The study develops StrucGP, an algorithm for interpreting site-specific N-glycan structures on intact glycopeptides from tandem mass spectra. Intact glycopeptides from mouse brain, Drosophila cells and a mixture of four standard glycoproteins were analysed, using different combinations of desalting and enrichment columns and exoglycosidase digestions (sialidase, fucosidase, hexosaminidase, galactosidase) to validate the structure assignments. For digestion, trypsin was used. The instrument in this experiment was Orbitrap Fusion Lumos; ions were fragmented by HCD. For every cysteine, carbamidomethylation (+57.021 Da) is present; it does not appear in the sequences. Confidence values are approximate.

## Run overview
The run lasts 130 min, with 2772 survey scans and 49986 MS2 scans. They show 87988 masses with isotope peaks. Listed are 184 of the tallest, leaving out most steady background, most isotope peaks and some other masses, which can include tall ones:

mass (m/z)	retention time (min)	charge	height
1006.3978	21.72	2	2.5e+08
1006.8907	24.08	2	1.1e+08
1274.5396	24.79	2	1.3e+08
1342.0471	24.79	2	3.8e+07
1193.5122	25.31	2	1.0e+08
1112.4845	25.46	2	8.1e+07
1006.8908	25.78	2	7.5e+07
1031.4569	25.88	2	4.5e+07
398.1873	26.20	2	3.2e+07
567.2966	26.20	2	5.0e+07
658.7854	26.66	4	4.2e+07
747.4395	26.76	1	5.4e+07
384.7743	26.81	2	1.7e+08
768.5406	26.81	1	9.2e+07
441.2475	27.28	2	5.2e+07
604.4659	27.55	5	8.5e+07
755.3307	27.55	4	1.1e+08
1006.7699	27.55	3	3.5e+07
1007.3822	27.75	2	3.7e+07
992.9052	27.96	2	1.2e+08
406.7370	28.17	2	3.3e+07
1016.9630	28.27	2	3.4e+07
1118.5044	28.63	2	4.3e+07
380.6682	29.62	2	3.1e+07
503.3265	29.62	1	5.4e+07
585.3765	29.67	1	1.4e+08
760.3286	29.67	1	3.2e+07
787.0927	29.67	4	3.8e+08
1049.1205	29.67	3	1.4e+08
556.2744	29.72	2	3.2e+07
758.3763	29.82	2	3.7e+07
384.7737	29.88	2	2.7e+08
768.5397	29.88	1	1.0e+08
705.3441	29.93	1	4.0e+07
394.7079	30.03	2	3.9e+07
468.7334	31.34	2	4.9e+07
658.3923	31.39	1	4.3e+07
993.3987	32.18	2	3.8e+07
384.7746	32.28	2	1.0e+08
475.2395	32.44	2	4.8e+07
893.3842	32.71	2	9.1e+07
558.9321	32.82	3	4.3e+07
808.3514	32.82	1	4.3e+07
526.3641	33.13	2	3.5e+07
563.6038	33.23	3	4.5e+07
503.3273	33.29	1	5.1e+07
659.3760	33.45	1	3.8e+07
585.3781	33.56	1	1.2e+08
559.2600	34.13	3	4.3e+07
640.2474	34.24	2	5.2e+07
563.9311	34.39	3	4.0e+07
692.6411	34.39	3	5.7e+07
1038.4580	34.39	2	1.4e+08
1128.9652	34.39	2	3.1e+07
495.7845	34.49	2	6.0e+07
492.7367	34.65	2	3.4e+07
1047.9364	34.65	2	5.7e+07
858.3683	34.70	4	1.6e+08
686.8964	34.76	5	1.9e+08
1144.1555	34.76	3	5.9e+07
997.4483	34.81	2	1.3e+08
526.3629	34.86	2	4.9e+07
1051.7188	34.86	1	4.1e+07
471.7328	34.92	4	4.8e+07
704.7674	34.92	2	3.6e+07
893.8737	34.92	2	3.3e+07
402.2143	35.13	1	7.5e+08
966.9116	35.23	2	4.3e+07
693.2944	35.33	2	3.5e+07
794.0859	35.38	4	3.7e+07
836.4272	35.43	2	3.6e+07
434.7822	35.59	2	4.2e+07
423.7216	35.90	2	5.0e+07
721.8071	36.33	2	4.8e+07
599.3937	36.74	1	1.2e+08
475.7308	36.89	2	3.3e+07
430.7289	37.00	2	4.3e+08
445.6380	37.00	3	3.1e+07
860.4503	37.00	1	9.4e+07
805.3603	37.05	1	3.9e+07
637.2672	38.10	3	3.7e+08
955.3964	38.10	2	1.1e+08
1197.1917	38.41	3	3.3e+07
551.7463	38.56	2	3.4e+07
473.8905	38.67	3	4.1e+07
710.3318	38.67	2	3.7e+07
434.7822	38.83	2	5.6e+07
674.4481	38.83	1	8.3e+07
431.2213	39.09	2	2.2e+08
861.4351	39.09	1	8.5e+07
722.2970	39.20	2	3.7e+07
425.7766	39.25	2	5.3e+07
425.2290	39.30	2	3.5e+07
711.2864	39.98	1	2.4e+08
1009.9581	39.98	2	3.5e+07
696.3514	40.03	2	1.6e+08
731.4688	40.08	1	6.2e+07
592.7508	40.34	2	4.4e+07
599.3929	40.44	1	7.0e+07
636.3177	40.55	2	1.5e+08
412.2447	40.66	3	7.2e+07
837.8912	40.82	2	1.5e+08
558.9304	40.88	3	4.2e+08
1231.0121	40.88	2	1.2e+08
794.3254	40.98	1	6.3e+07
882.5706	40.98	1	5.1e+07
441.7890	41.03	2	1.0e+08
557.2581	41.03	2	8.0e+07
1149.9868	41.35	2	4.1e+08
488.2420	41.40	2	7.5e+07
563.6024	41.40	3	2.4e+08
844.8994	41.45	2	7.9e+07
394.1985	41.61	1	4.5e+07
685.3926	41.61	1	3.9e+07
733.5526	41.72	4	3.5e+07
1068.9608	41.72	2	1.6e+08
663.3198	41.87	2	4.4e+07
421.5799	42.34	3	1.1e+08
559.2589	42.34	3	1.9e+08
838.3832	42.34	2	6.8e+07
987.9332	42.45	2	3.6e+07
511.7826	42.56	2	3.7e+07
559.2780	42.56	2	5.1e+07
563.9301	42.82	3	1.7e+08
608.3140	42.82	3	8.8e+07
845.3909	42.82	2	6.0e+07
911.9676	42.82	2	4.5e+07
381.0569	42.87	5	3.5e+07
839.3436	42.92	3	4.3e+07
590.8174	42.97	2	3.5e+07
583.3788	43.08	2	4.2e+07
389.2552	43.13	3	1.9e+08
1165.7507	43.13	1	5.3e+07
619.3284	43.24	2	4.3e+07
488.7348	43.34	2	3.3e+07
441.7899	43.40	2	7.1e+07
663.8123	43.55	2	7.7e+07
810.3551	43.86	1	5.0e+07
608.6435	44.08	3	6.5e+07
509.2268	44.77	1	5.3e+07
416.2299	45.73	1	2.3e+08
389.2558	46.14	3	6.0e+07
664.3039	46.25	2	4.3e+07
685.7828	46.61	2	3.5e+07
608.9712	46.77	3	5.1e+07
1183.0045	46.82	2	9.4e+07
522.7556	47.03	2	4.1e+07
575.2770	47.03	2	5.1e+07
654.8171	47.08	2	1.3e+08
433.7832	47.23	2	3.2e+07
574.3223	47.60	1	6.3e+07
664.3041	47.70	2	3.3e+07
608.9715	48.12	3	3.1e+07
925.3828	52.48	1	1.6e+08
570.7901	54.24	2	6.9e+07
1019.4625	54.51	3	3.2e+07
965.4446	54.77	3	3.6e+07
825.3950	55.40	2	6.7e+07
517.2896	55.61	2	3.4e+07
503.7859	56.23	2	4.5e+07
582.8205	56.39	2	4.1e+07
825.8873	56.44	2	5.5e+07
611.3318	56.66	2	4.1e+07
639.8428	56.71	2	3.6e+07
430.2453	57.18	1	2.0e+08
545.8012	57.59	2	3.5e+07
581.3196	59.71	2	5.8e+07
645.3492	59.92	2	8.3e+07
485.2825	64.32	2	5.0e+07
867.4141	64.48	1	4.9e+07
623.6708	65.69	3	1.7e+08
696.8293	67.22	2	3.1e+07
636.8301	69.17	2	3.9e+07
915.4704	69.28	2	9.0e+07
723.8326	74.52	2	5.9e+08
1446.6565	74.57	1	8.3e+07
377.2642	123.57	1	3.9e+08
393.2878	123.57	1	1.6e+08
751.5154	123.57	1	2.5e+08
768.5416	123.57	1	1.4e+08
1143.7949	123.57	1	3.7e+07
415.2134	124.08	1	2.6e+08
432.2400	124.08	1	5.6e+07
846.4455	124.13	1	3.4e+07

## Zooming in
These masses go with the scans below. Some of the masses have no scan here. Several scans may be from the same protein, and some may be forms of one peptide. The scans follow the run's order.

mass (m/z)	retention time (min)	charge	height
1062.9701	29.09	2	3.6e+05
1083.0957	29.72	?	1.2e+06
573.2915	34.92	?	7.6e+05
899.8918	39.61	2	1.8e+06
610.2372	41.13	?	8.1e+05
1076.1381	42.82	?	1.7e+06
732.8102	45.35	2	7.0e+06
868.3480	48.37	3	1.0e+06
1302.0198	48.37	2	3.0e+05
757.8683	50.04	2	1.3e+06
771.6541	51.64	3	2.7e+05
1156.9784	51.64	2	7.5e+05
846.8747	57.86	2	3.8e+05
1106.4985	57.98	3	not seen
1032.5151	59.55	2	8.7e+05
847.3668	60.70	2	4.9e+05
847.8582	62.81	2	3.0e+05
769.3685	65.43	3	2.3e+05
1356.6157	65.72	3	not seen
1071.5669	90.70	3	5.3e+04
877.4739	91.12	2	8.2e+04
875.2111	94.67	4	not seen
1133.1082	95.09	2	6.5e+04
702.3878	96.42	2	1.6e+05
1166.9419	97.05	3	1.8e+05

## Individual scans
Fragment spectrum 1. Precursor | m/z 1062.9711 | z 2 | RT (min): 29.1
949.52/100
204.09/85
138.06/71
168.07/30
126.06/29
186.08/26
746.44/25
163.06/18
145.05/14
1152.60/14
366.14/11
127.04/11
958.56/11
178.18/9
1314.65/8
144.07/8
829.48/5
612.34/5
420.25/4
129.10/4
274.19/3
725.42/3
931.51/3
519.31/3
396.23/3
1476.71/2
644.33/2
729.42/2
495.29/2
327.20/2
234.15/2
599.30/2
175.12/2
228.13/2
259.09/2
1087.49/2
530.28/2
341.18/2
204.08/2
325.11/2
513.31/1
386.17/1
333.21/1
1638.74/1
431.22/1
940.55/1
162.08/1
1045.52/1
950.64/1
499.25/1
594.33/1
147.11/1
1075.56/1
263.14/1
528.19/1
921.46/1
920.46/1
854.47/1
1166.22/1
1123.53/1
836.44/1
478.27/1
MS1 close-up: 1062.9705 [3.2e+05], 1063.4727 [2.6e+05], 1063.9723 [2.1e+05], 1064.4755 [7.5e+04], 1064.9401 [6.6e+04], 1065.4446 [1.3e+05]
Peptide matches:
#1 INVSVSK carrying about 1378 Da of N-glycan of unsettled composition, 90%
Peak identities:
129.10  y1-18
138.06  oxonium HexNAc fragment
144.07  oxonium HexNAc fragment
147.11  y1
168.07  oxonium HexNAc-2H2O
186.08  oxonium HexNAc-H2O
204.09  oxonium HexNAc
228.13  b2
234.15  y2
327.20  b3
333.21  y3
366.14  oxonium HexHexNAc
396.23  b4-18
420.25  y4
495.29  b5-18
513.31  b5
519.31  y5
528.19  oxonium Hex2HexNAc
746.44  Y0
949.52  Y1
1152.60  Y2
1314.65  Y3
1476.71  Y4

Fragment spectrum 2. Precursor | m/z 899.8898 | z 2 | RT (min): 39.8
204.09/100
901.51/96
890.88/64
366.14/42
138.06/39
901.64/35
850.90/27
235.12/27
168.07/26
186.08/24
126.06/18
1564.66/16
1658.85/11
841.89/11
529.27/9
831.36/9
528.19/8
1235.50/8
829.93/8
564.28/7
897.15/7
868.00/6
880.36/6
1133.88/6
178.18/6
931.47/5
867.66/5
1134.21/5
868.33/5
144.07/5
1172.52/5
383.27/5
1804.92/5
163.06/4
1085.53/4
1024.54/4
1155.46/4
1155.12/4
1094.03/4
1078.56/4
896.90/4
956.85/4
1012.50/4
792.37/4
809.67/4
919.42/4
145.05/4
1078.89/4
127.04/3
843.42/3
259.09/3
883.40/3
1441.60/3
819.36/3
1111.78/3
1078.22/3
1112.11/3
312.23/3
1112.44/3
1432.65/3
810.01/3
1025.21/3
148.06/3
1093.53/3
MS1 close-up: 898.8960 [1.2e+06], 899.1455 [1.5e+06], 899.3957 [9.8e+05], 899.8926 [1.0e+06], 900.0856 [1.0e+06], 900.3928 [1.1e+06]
Peptide matches:
#1 HPSELPEEPSS[Phospho]PQER, 25%
#2 HPSELPEEPS[Phospho]SPQER, 15%
#3 none of these, 60%
Peak identities (top candidate):
235.12  b2
529.27  y4
564.28  b5
831.36  y14^2+
850.90  precursor-98^2+
880.36  y7
890.88  precursor-18^2+
919.42  b8
1172.52  b11-98
1235.50  y10
1564.66  y13

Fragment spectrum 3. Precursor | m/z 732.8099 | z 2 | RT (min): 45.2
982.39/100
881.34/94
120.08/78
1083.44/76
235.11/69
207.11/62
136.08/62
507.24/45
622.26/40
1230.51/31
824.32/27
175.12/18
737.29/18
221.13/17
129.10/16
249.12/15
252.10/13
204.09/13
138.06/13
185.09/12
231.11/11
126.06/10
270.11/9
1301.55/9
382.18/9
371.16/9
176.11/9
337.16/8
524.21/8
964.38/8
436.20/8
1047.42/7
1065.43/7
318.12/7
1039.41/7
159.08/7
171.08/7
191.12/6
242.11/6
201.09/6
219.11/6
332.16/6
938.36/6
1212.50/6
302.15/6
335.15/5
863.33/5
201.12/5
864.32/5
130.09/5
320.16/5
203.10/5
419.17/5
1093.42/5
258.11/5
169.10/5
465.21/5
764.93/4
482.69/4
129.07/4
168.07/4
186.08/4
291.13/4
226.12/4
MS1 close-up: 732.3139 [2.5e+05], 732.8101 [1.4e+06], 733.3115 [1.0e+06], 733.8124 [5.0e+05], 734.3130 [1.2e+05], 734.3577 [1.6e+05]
Peptide matches:
#1 YAFTTGSDDATCR, 99%
Peak identities:
120.08  imm. F
136.08  imm. Y
159.08  TG internal
175.12  y1
185.09  TT-18 internal
191.12  AF-28 internal
203.10  TT internal
207.11  a2
219.11  AF internal
221.13  FT-28 internal
231.11  FT-18 internal
235.11  b2
249.12  FT internal
302.15  AFT-18 internal
318.12  y2-17
320.16  AFT internal
335.15  y2
382.18  b3
419.17  y3-17
436.20  y3
465.21  b4-18
482.69  y9-18^2+
507.24  y4
622.26  y5
737.29  y6
824.32  y7
863.33  y8-18
864.32  y8-17
881.34  y8
964.38  y9-18
982.39  y9
1065.43  y10-18
1083.44  y10
1212.50  y11-18
1230.51  y11
1301.55  y12

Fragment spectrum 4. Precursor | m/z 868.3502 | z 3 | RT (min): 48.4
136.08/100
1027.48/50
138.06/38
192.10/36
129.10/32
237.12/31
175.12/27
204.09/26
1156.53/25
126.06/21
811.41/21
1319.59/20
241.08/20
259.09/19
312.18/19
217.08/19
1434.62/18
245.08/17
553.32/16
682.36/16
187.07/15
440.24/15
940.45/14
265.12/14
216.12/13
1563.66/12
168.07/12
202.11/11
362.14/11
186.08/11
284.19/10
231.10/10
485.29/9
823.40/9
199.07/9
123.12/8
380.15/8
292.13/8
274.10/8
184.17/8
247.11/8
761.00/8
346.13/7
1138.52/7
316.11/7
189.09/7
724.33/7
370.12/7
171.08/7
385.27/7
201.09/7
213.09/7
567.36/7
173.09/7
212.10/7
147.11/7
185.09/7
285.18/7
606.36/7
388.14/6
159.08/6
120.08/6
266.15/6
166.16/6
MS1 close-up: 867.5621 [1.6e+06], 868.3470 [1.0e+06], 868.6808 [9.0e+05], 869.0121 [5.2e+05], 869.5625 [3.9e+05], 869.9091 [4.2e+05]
Peptide matches:
#1 YTDQSGEEEEDYESEEQ[Deamidated]LQHR isolated at M+1, 50%
#2 YTDQ[Deamidated]SGEEEEDYESEEQ[Deamidated]LQHR, 35%
#3 none of these, 15%
Peak identities (top candidate):
136.08  imm. Y
159.08  GE-28 internal
175.12  y1
187.07  GE internal
189.09  TD-28 internal
199.07  TD-18 internal
217.08  TD internal
231.10  EE-28 internal
237.12  a2
241.08  EE-18 internal
245.08  ED internal
247.11  b2-18
259.09  EE internal
265.12  b2
274.10  SGE internal
312.18  y2
316.11  GEE internal
346.13  ESE internal
362.14  b3-18
370.12  EEE-18 internal
380.15  b3
388.14  EEE internal
440.24  y3
553.32  y4
682.36  y5
811.41  y6
940.45  y7
1027.48  y8
1138.52  y9-18
1156.53  y9
1319.59  y10
1434.62  y11
1563.66  y12

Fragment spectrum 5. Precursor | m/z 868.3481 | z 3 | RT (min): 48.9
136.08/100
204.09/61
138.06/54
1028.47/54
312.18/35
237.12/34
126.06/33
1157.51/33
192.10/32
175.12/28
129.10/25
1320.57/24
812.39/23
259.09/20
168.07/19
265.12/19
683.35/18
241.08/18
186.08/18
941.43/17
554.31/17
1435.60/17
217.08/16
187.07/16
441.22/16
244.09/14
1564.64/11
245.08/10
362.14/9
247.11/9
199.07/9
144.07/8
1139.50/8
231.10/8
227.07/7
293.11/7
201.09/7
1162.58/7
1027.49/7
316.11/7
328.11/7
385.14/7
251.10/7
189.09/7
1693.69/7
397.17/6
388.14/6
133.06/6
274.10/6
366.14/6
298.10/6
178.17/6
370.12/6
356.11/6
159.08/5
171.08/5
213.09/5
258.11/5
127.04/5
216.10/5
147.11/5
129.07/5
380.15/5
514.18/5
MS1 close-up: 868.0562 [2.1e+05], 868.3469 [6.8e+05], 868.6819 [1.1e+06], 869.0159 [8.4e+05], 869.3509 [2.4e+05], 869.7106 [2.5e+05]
Peptide matches:
#1 YTDQSGEEEEDYESEEQ[Deamidated]LQ[Deamidated]HR, 99%
Peak identities:
136.08  imm. Y
159.08  GE-28 internal
175.12  y1
187.07  GE internal
189.09  TD-28 internal
199.07  TD-18 internal
216.10  QS internal
217.08  TD internal
227.07  ED-18 internal
231.10  EE-28 internal
237.12  a2
241.08  EE-18 internal
244.09  DQ internal
245.08  ED internal
247.11  b2-18
259.09  EE internal
265.12  b2
274.10  SGE internal
293.11  YE internal
298.10  GEE-18 internal
312.18  y2
316.11  GEE internal
362.14  b3-18
370.12  EEE-18 internal
380.15  b3
388.14  EEE internal
441.22  y3
554.31  y4
683.35  y5
812.39  y6
941.43  y7
1028.47  y8
1139.50  y9-18
1157.51  y9
1320.57  y10
1435.60  y11
1564.64  y12
1693.69  y13

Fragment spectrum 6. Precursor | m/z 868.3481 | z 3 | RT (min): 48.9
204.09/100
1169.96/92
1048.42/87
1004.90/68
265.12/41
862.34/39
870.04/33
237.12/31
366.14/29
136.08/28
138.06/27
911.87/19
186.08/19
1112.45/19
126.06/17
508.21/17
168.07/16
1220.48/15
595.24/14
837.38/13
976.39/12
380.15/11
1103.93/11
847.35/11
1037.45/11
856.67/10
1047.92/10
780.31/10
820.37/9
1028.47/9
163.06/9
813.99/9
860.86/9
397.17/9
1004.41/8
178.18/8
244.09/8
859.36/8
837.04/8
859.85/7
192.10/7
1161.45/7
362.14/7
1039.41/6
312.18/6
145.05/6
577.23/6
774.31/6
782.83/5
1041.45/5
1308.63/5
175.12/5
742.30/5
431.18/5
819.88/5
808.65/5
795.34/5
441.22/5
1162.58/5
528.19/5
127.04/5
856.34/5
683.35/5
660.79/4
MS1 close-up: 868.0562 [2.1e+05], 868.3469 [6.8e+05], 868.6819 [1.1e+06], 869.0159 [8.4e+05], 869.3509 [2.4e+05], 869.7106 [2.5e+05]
Same precursor as scan 5 and at about the same time. Recurring here: scan 5's b2, b3, y1, y2, y3, y5 and y8.
Peptide matches:
#1 YTDQSGEEEEDYESEEQ[Deamidated]LQ[Deamidated]HR, 95%
Peak identities:
136.08  imm. Y
175.12  y1
237.12  a2
244.09  DQ internal
265.12  b2
312.18  y2
362.14  b3-18
380.15  b3
441.22  y3
508.21  b4
577.23  b5-18
595.24  b5
660.79  y10^2+
683.35  y5
774.31  y12-17^2+
780.31  y19^3+
782.83  y12^2+
813.99  y20^3+
847.35  y13^2+
862.34  precursor-18^3+
911.87  y14^2+
976.39  y15^2+
1004.90  y16^2+
1028.47  y8
1039.41  y17-18^2+
1048.42  y17^2+
1103.93  y18-17^2+
1112.45  y18^2+
1161.45  y19-17^2+
1169.96  y19^2+
1220.48  y20^2+

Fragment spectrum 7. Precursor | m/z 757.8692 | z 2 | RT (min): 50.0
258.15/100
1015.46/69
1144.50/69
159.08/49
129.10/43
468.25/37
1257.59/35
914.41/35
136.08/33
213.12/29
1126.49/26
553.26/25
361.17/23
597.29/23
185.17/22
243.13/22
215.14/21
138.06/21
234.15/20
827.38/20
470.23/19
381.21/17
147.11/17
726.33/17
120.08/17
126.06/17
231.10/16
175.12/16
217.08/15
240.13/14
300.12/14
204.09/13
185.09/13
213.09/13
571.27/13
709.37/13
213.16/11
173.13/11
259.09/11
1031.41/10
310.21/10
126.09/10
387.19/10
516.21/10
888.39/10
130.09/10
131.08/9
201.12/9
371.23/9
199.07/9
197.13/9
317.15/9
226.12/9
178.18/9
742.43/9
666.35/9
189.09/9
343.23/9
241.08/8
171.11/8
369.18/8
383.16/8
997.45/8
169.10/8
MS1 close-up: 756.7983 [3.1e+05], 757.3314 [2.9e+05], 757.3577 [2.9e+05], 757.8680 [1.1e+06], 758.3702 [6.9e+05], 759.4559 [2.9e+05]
Peptide matches:
#1 TGVIQ[Deamidated]TSTEQ[Deamidated]SFSK, 99%
Peak identities:
120.08  imm. F
129.10  y1-18
130.09  y1-17
131.08  a2
147.11  y1
159.08  b2
185.17  VI-28 internal
189.09  TS internal
199.07  Q[Deamidated]S-18 internal
213.09  Q[Deamidated]T-18 internal
213.16  VI internal
215.14  IQ[Deamidated]-28 internal
217.08  Q[Deamidated]S internal
231.10  Q[Deamidated]T internal
234.15  y2
240.13  b3-18
241.08  EQ[Deamidated]-18 internal
243.13  IQ[Deamidated] internal
258.15  b3
259.09  EQ[Deamidated] internal
343.23  a4
371.23  b4
381.21  y3
468.25  y4
597.29  y5
726.33  y6
827.38  y7
914.41  y8
997.45  y9-18
1015.46  y9
1126.49  y10-18
1144.50  y10
1257.59  y11

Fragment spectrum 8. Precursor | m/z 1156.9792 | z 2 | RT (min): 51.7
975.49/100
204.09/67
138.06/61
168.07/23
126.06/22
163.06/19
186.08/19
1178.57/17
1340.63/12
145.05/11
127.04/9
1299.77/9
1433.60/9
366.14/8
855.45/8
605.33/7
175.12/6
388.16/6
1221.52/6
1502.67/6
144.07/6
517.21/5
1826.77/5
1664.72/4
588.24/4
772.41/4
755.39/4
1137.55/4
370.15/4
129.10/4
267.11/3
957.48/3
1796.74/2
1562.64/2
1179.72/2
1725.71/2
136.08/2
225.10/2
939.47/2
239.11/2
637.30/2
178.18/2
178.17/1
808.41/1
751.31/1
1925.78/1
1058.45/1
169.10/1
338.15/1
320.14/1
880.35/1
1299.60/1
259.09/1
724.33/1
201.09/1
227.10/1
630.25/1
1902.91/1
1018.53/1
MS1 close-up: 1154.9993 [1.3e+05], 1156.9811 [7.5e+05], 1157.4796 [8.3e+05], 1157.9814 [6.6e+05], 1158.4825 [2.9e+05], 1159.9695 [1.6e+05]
Peptide matches:
#1 SYHEAYEPDYGGGYSPSYDR, 90%
Peak identities:
136.08  imm. Y
175.12  y1
370.15  b3-18
388.16  b3
517.21  b4
588.24  b5
637.30  y5
724.33  y6
751.31  b6
880.35  b7
1058.45  y10
1221.52  y11
1433.60  y13
1562.64  y14
1725.71  y15
1796.74  y16
1925.78  y17

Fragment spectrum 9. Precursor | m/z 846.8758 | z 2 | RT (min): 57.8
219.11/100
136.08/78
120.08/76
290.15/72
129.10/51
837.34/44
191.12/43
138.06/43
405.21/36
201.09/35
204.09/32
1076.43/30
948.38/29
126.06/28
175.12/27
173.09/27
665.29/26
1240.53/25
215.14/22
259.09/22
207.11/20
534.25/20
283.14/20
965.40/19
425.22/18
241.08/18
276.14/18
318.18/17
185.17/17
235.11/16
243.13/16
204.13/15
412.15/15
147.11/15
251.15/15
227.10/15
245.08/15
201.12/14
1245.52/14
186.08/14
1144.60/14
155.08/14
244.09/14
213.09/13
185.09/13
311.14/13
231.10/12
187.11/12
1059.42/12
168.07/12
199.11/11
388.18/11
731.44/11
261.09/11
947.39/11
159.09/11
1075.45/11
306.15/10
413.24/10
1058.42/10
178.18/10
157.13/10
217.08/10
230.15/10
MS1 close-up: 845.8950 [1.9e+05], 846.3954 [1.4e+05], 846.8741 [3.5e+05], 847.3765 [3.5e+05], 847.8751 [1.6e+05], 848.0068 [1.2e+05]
Peptide matches:
#1 FAAYFQQGDMESNGK, 99%
Peak identities:
120.08  imm. F
129.10  y1-18
136.08  imm. Y
147.11  y1
187.11  y2-17
191.12  a2
204.13  y2
207.11  AY-28 internal
217.08  ES internal
219.11  b2
235.11  AY internal
261.09  ME internal
276.14  FQ internal
283.14  YF-28 internal
290.15  b3
306.15  AAY internal
311.14  YF internal
318.18  y3
388.18  y4-17
405.21  y4
534.25  y5
665.29  y6
837.34  y8
947.39  y9-18
948.38  y9-17
965.40  y9
1075.45  y10-18
1076.43  y10-17
1240.53  y11

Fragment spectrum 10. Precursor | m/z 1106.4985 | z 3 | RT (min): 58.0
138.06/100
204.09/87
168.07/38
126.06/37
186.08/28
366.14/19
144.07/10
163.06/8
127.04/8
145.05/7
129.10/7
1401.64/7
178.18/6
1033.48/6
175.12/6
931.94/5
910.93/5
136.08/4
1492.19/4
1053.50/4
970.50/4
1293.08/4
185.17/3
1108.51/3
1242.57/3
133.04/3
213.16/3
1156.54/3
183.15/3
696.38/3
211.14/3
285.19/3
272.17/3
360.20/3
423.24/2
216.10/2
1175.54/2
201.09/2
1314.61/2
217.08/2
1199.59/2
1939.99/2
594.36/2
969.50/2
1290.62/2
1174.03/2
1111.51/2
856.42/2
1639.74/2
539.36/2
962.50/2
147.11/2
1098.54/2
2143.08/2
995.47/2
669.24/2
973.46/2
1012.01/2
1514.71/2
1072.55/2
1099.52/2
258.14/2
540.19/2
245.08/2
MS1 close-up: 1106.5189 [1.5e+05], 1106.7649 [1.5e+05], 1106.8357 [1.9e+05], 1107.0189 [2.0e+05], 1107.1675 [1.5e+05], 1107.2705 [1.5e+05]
Peptide matches:
#1 SQGTYSDTKEN[Deamidated]GIN[Deamidated]GELTSADRETAEEVSAR, 55%
#2 none of these, 45%
Peak identities:
136.08  imm. Y
175.12  y1
216.10  b2
910.93  y17^2+
973.46  y9-18
1053.50  y20^2+
1175.54  y22^2+

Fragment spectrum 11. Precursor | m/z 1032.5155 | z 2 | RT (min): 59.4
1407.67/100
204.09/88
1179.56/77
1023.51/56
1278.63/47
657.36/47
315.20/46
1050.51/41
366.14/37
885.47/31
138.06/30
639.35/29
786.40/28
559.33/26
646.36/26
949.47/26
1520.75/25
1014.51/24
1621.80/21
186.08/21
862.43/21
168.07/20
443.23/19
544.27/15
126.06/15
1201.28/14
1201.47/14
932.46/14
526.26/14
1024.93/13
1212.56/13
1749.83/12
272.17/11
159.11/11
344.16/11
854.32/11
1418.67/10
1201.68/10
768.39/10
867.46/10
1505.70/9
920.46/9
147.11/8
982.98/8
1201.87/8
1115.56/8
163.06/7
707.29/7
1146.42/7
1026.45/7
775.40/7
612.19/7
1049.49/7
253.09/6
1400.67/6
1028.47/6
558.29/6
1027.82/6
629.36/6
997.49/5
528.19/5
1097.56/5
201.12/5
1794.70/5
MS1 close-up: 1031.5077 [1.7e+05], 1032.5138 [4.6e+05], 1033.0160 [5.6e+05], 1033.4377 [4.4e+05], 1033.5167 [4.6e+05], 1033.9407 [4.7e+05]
Peptide matches:
#1 VTGGQTIQ[Deamidated]VETSSESPFPAK, 99%
Peak identities:
147.11  y1
201.12  b2
315.20  y3
344.16  TGGQ internal
443.23  b5
526.26  b6-18
544.27  b6
559.33  y5
629.36  a7
639.35  b7-18
646.36  y6
657.36  b7
768.39  b8-18
775.40  y7
786.40  b8
862.43  y8
867.46  b9-18
885.47  b9
932.46  y18^2+
949.47  y9
982.98  y19^2+
997.49  b10-17
1014.51  b10
1023.51  precursor-18^2+
1050.51  y10
1115.56  b11
1179.56  y11
1278.63  y12
1400.67  b14-18
1407.67  y13
1418.67  b14
1505.70  b15
1520.75  y14
1621.80  y15
1749.83  b17

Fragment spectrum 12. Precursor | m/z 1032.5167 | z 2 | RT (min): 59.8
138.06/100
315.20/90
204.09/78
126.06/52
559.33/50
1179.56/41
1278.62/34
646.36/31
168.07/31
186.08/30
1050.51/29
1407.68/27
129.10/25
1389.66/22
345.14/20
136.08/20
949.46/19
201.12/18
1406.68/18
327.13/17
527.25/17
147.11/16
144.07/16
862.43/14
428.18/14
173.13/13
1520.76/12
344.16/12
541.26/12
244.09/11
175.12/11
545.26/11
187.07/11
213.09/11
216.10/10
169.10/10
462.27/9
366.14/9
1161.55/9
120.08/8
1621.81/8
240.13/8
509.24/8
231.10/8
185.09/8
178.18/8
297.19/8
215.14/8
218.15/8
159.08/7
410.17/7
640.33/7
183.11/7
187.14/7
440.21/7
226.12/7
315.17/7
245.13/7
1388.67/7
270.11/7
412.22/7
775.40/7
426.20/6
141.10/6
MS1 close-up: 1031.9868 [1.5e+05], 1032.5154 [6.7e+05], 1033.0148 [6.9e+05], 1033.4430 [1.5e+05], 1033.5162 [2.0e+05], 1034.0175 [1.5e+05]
The same precursor as scan 11 and at about the same time. A modification may sit on another residue here, which would move the fragments between the two sites. Recurring here: that scan's y5, y6, y7, y8, y9, y10, y11 and y12.
Peptide matches:
#1 VTGGQ[Deamidated]TIQVETSSESPFPAK, 95%
Peak identities:
120.08  imm. F
129.10  y1-18
141.10  PA-28 internal
147.11  y1
159.08  TG internal
169.10  PA internal
173.13  a2
183.11  b2-18
185.09  SP internal
187.07  GQ[Deamidated] internal
187.14  TI-28 internal
201.12  b2
213.09  Q[Deamidated]T-18 internal
215.14  TI internal
216.10  TGG internal
218.15  y2
231.10  Q[Deamidated]T internal
240.13  b3-18
244.09  GGQ[Deamidated] internal
245.13  PF internal
297.19  y3-18
315.17  b4
315.20  y3
345.14  TGGQ[Deamidated] internal
426.20  b5-18
462.27  y4
527.25  b6-18
545.26  b6
559.33  y5
640.33  b7-18
646.36  y6
775.40  y7
862.43  y8
949.46  y9
1050.51  y10
1161.55  y11-18
1179.56  y11
1278.62  y12
1388.67  y13-18
1389.66  y13-17
1406.68  y13
1407.68  y13 13C

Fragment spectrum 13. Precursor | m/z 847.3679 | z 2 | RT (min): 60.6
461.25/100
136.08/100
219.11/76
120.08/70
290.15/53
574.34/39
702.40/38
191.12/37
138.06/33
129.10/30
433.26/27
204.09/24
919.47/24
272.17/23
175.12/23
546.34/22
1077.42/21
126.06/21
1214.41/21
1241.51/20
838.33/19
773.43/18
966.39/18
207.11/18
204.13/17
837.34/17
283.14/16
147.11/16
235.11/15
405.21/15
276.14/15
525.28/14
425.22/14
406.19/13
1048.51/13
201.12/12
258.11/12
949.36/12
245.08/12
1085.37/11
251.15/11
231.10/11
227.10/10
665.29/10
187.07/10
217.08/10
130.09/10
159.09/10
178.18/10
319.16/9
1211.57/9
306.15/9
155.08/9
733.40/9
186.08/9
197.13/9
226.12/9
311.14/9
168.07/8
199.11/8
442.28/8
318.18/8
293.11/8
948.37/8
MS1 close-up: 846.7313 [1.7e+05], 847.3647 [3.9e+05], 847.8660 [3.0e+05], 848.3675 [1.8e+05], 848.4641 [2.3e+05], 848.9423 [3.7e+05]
Relative to scan 9, this peptide measures about 0.98 Da heavier. Recurring here: that scan's b2, b3, y1, y2, y3, y4, y6 and y8. Moved by the same mass: that scan's y9 to 966.39, y11 to 1241.51.
Peptide matches:
#1 FAAYFQQ[Deamidated]GDMESNGK, 75%
#2 FAAYFQQGDMESN[Deamidated]GK, 20%
Peak identities (top candidate):
120.08  imm. F
129.10  y1-18
130.09  y1-17
136.08  imm. Y
147.11  y1
191.12  a2
204.13  y2
219.11  b2
290.15  b3
306.15  AAY internal
318.18  y3
405.21  y4
665.29  y6
837.34  y8
948.37  y9-18
949.36  y9-17
966.39  y9
1077.42  y10-17
1241.51  y11

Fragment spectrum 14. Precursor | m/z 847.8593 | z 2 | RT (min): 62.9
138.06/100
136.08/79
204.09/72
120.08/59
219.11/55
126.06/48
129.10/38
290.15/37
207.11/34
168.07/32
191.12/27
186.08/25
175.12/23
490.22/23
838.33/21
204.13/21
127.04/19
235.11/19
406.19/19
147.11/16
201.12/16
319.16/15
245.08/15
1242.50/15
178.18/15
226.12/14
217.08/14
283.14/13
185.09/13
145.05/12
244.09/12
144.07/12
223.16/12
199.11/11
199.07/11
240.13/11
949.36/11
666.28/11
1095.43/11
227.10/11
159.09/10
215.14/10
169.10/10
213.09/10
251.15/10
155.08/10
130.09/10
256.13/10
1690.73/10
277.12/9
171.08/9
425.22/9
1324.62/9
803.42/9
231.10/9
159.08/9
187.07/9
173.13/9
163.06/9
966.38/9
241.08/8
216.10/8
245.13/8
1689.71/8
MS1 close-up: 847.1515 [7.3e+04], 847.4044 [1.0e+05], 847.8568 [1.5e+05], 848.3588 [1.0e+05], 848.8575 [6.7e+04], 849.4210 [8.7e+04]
Against scan 9, this peptide measures about 1.97 Da heavier. The peaks in common include that scan's b2, b3, y1 and y2. Moved by the same mass: that scan's y11 to 1242.50.
Peptide matches:
#1 FAAYFQ[Deamidated]QGDMESN[Deamidated]GK, 95%
Peak identities:
120.08  imm. F
129.10  y1-18
130.09  y1-17
136.08  imm. Y
147.11  y1
191.12  a2
204.13  y2
219.11  b2
290.15  b3
319.16  y3
406.19  y4
666.28  y6
838.33  y8
949.36  y9-17
966.38  y9
1095.43  y10
1242.50  y11

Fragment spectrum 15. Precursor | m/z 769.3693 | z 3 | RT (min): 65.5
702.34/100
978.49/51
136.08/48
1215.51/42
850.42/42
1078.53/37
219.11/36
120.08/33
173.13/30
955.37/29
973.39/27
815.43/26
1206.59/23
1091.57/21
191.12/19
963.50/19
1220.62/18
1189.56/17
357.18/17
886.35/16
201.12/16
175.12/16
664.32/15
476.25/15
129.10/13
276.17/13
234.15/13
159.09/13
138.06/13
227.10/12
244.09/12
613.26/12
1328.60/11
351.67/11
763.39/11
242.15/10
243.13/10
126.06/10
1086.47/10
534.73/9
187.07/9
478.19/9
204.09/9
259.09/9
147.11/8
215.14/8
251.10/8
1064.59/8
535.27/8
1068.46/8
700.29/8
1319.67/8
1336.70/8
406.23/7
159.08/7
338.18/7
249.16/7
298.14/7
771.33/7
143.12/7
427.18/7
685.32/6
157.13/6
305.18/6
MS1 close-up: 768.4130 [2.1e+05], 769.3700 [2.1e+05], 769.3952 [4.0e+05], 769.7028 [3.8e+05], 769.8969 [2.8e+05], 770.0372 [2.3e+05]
Peptide matches:
#1 HSSATESADSIEIYIPEAQ[Deamidated]TR, 98%
Peak identities:
136.08  imm. Y
159.08  SA internal
173.13  SI-28 internal
175.12  y1
187.07  AD internal
201.12  SI internal
215.14  IE-28 internal
227.10  PE internal
243.13  IE internal
276.17  y2
298.14  PEA internal
351.67  y6^2+
427.18  PEAQ[Deamidated] internal
476.25  y4
478.19  b10-18^2+
534.73  b11-18^2+
613.26  b6
685.32  y6-17
700.29  b7
702.34  y6
771.33  b8
815.43  y7
886.35  b9
955.37  b10-18
973.39  b10
978.49  y8
1068.46  b11-18
1086.47  b11
1091.57  y9
1215.51  b12
1220.62  y10
1328.60  b13

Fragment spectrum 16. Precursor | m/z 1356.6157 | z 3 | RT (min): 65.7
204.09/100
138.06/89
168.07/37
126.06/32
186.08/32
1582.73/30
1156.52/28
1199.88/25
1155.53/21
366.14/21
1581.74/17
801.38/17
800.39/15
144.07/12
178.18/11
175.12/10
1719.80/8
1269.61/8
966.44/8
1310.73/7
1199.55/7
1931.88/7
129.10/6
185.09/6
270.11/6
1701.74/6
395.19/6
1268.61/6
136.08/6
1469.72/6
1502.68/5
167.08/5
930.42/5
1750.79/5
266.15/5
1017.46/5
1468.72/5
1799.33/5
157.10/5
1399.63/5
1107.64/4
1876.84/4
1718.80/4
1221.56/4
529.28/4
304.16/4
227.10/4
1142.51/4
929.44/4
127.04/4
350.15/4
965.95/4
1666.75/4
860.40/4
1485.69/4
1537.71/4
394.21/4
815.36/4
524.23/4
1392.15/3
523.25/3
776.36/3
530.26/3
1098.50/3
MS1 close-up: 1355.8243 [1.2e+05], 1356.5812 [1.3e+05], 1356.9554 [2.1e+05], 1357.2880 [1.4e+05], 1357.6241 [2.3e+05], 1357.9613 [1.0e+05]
Peptide matches:
#1 ASQPSPPAQ[Deamidated]EAGYSTLAQSYTPDHPSELPEEPSSPQ[Deamidated]ER, 65%
#2 ASQPSPPAQEAGYSTLAQ[Deamidated]SYTPDHPSELPEEPSSPQ[Deamidated]ER, 10%
#3 none of these, 25%
Peak identities (top candidate):
136.08  imm. Y
175.12  y1
266.15  PPA internal
270.11  b3-17
304.16  y2
350.15  PDH internal
530.26  y4
801.38  y7
860.40  y15^2+
930.42  y8
966.44  y17^2+
1098.50  y19^2+
1156.52  y10
1269.61  y11
1392.15  y25^2+
1485.69  y13
1537.71  y28^2+
1582.73  y14
1666.75  y30^2+
1719.80  y15
1750.79  y32^2+
1799.33  y33^2+
1931.88  y17

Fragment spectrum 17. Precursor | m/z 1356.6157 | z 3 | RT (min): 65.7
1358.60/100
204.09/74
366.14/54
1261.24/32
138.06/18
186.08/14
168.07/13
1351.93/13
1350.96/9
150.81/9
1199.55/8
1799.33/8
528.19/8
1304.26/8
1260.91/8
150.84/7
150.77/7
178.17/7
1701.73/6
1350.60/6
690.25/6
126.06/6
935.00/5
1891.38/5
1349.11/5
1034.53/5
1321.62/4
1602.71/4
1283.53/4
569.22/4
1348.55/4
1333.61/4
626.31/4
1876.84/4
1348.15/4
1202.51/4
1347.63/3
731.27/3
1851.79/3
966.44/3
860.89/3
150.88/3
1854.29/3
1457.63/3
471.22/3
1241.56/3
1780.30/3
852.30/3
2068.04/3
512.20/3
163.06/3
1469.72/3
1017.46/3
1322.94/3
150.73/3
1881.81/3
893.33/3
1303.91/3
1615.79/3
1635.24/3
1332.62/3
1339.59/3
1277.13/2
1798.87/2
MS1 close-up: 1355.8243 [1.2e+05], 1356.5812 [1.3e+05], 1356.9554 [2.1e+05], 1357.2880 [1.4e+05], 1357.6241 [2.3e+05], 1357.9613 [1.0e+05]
Peptide matches: no confident match

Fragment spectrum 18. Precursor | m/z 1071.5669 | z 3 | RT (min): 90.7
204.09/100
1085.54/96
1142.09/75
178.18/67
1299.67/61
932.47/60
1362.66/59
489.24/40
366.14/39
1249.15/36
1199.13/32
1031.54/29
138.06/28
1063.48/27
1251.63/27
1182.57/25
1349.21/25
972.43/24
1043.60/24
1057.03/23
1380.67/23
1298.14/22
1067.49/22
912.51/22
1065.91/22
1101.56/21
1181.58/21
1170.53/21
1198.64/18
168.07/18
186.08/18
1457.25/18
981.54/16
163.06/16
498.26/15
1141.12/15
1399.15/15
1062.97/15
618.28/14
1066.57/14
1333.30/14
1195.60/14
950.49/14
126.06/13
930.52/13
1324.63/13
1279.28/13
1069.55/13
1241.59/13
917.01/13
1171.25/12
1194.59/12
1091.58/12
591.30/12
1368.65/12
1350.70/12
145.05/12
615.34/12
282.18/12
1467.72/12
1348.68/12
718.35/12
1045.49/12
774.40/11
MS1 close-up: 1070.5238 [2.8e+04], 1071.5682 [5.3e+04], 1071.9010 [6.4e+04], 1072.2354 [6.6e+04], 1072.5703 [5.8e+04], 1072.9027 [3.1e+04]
Peptide matches:
#1 VSISEVTTLLGNVHSPVVEGYVGENISGEVK, 90%
Peak identities:
282.18  b3-18
498.26  b5-18
615.34  b6
912.51  b9-18
917.01  b18^2+
930.52  b9
932.47  y9
950.49  y18^2+
981.54  b19^2+
1031.54  y10
1043.60  b10
1057.03  y20^2+
1085.54  y21^2+
1091.58  b21^2+
1141.12  b22^2+
1142.09  y22^2+
1194.59  y11
1195.60  y11 13C
1198.64  y23^2+
1249.15  y24^2+
1251.63  y12
1299.67  y25^2+
1349.21  y26^2+
1362.66  y13-18
1380.67  y13
1457.25  y28^2+

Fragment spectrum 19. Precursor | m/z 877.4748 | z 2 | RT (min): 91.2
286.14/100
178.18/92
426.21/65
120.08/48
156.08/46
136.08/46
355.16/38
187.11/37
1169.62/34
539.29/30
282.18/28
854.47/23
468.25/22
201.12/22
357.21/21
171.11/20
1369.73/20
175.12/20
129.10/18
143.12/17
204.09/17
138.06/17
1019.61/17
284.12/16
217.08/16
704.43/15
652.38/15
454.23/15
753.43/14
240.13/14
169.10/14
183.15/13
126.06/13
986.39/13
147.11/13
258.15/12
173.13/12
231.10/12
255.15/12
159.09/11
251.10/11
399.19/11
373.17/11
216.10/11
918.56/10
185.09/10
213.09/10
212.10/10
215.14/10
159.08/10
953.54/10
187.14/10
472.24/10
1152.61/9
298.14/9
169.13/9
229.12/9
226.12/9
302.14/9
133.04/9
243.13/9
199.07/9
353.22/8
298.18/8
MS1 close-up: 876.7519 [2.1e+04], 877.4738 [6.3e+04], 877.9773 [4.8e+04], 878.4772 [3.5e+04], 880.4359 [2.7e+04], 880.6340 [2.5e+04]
Peptide matches:
#1 VADVSISEVTTLLGNVH, 99%
Peak identities:
143.12  a2
156.08  y1
171.11  b2
255.15  y2
258.15  a3
284.12  DVS-18 internal
286.14  b3
302.14  DVS internal
373.17  ADVS internal
426.21  y4
454.23  b5-18
472.24  b5
539.29  y5
652.38  y6
753.43  y7
854.47  y8
953.54  y9
1169.62  y11
1369.73  y13

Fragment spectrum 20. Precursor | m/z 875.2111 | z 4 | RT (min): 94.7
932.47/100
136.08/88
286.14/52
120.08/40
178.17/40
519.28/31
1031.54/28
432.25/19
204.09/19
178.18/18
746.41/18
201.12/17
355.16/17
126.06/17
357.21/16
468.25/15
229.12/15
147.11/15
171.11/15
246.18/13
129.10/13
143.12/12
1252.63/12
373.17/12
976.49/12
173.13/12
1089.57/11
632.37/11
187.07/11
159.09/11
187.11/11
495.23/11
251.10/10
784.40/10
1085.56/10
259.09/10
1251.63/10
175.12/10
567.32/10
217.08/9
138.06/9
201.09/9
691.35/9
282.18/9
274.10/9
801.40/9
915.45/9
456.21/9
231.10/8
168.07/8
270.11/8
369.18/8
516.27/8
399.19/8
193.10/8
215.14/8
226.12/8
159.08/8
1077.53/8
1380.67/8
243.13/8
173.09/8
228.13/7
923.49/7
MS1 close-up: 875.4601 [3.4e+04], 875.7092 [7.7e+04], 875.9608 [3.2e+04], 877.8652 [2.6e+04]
Relative to scan 18, this peptide measures about 285.14 Da heavier. Recurring here: scan 18's y9, y10, y12 and y13.
Peptide matches:
#1 VADVSISEVTTLLGNVHSPVVEGYVGENISGEVK, 90%
Peak identities:
129.10  y1-18
136.08  imm. Y
143.12  a2
147.11  y1
159.08  AD-28 internal
171.11  b2
173.13  SI-28 internal
187.07  AD internal
187.11  VS internal
201.12  SI internal
215.14  TL internal
217.08  SE internal
228.13  NI internal
229.12  EV internal
246.18  y2
274.10  SGE internal
286.14  b3
357.21  y3-18
373.17  ADVS internal
432.25  y4
516.27  y10^2+
519.28  y5
567.32  b6-18
632.37  y6
746.41  y7
801.40  b8
915.45  y9-17
932.47  y9
1031.54  y10
1251.63  y12
1252.63  y12 13C
1380.67  y13

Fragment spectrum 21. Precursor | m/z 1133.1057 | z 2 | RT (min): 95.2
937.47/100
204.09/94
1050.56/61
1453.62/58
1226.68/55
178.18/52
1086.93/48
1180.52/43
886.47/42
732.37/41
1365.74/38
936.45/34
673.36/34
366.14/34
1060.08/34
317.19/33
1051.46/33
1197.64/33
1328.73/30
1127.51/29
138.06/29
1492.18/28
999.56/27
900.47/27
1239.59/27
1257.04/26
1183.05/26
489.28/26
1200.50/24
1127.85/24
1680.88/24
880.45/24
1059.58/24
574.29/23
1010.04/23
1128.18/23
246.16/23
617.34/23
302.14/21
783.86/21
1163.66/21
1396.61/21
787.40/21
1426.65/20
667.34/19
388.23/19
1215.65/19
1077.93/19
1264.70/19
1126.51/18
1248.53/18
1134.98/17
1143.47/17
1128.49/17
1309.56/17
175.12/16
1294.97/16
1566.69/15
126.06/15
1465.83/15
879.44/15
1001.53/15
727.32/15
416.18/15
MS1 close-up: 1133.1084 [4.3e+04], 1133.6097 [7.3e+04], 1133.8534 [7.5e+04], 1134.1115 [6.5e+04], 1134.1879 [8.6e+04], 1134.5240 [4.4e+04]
Against scan 19, the neutral mass is about 511.26 Da heavier. Shifted by that mass: scan 19's y1 to 667.34 (y6 here), y4 to 937.47 (y9 here), y5 to 1050.56 (y10 here), y6 to 1163.66 (y11 here), y7 to 1264.70 (y12 here).
Peptide matches:
#1 VADVSISEVTTLLGNVHSPVVE, 90%
Peak identities:
302.14  DVS internal
667.34  y6
880.45  y8
900.47  b9
937.47  y9
1001.53  b10
1010.04  b20^2+
1050.56  y10
1059.58  b21^2+
1060.08  b21^2+ 13C
1163.66  y11
1197.64  b12-18
1215.65  b12
1264.70  y12
1328.73  b13
1365.74  y13
1680.88  y16

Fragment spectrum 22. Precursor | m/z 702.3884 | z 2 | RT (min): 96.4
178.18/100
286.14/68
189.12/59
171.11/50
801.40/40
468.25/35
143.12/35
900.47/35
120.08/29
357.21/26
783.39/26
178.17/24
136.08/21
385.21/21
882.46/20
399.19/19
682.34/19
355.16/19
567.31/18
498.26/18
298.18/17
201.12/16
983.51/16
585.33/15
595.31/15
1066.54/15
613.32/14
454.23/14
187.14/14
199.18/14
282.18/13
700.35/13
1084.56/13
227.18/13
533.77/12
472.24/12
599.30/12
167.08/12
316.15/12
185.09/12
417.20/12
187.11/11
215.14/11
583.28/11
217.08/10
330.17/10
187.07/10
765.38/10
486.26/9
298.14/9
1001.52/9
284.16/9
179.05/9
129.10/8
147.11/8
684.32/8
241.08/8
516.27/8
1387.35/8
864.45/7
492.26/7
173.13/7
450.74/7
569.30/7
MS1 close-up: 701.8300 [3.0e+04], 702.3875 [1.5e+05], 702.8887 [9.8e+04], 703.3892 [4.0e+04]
Relative to scan 19, the neutral mass is about 350.17 Da lighter. The peaks in common include that scan's b2, b3 and b5. Shifted by that mass: scan 19's y5 to 189.12 (y2 here).
Peptide matches:
#1 VADVSISEVTTLLG, 99%
Peak identities:
143.12  a2
171.11  b2
189.12  y2
286.14  b3
298.14  SEV-18 internal
316.15  SEV internal
330.17  ISE internal
357.21  a4
385.21  b4
417.20  SISE internal
454.23  b5-18
472.24  b5
567.31  b6-18
585.33  b6
783.39  b8-18
801.40  b8
882.46  b9-18
900.47  b9
983.51  b10-18
1001.52  b10
1084.56  b11-18

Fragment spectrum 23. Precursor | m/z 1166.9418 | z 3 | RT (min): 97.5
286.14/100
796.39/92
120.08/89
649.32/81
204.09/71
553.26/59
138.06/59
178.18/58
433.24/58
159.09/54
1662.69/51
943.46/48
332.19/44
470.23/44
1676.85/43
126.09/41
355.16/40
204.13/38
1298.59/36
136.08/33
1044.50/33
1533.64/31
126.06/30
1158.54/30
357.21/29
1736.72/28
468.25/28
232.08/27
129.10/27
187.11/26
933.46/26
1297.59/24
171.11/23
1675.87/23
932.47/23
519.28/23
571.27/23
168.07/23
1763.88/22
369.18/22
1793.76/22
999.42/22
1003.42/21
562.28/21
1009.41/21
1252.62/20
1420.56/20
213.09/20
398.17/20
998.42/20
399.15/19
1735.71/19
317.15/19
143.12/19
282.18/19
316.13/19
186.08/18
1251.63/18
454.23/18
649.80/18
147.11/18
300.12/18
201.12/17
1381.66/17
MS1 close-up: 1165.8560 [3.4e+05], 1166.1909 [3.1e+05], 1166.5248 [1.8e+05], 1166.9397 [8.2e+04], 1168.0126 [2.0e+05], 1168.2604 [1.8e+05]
Relative to scan 20, the neutral mass is about 0.99 Da heavier. Recurring here: scan 20's b2, b3, y1 and y5. Moved by the same mass: that scan's y9 to 933.46, y12 to 1252.62, y13 to 1381.66.
Peptide matches:
#1 VADVSISEVTTLLGNVHSPVVEGYVGEN[Deamidated]ISGEVK, 75%
#2 none of these, 25%
Peak identities:
129.10  y1-18
136.08  imm. Y
143.12  a2
147.11  y1
171.11  b2
286.14  b3
357.21  y3-18
454.23  b5-18
519.28  y5
933.46  y9
1252.62  y12
1381.66  y13
1676.85  y16
1763.88  y17

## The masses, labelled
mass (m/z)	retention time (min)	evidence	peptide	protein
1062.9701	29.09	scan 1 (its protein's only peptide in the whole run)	INVSVSK carrying about 1378 Da of N-glycan of unsettled composition	Nalcn (rests on one peptide)
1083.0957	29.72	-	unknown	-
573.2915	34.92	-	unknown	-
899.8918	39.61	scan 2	HPSELPEEPSS[Phospho]PQER (only a guess)	Map2, if the peptide is right
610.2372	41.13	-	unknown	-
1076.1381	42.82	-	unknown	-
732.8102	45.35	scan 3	YAFTTGSDDATCR	Gnb2
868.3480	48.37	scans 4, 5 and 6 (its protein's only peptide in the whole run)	YTDQSGEEEEDYESEEQ[Deamidated]LQ[Deamidated]HR	Coq9 (rests on one peptide)
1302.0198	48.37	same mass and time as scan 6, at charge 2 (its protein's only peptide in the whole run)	YTDQSGEEEEDYESEEQ[Deamidated]LQ[Deamidated]HR	Coq9 (rests on one peptide)
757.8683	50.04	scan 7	TGVIQ[Deamidated]TSTEQ[Deamidated]SFSK	Map2
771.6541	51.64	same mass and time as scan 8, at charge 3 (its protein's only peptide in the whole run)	SYHEAYEPDYGGGYSPSYDR	Tjp2 (rests on one peptide)
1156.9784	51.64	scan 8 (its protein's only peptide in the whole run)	SYHEAYEPDYGGGYSPSYDR	Tjp2 (rests on one peptide)
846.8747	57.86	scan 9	FAAYFQQGDMESNGK	Gpi
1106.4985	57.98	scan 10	SQGTYSDTKEN[Deamidated]GIN[Deamidated]GELTSADRETAEEVSAR (uncertain)	Map2, if the peptide is right
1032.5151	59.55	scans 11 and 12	VTGGQTIQ[Deamidated]VETSSESPFPAK	Map2
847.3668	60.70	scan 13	FAAYFQQ[Deamidated]GDMESNGK (site uncertain)	Gpi
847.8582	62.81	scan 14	FAAYFQ[Deamidated]QGDMESN[Deamidated]GK	Gpi
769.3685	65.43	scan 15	HSSATESADSIEIYIPEAQ[Deamidated]TR	Dlgap3
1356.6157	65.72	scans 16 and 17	ASQPSPPAQ[Deamidated]EAGYSTLAQSYTPDHPSELPEEPSSPQ[Deamidated]ER (uncertain)	Map2, if the peptide is right
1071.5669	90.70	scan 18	VSISEVTTLLGNVHSPVVEGYVGENISGEVK	Map2
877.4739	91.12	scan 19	VADVSISEVTTLLGNVH	Map2
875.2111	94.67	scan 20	VADVSISEVTTLLGNVHSPVVEGYVGENISGEVK	Map2
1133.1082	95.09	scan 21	VADVSISEVTTLLGNVHSPVVE	Map2
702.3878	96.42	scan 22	VADVSISEVTTLLG	Map2
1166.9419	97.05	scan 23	VADVSISEVTTLLGNVHSPVVEGYVGEN[Deamidated]ISGEVK (uncertain)	Map2, if the peptide is right

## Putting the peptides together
- Scans 7, 11, 12, 18, 19, 20, 21 and 22: 7 peptides of Microtubule-associated protein 2 (Map2, P20357). These scans cover residues 378-411, 466-479 and 776-795 of its 1828 residues. Scans 2, 10, 16 and 23 may belong here too.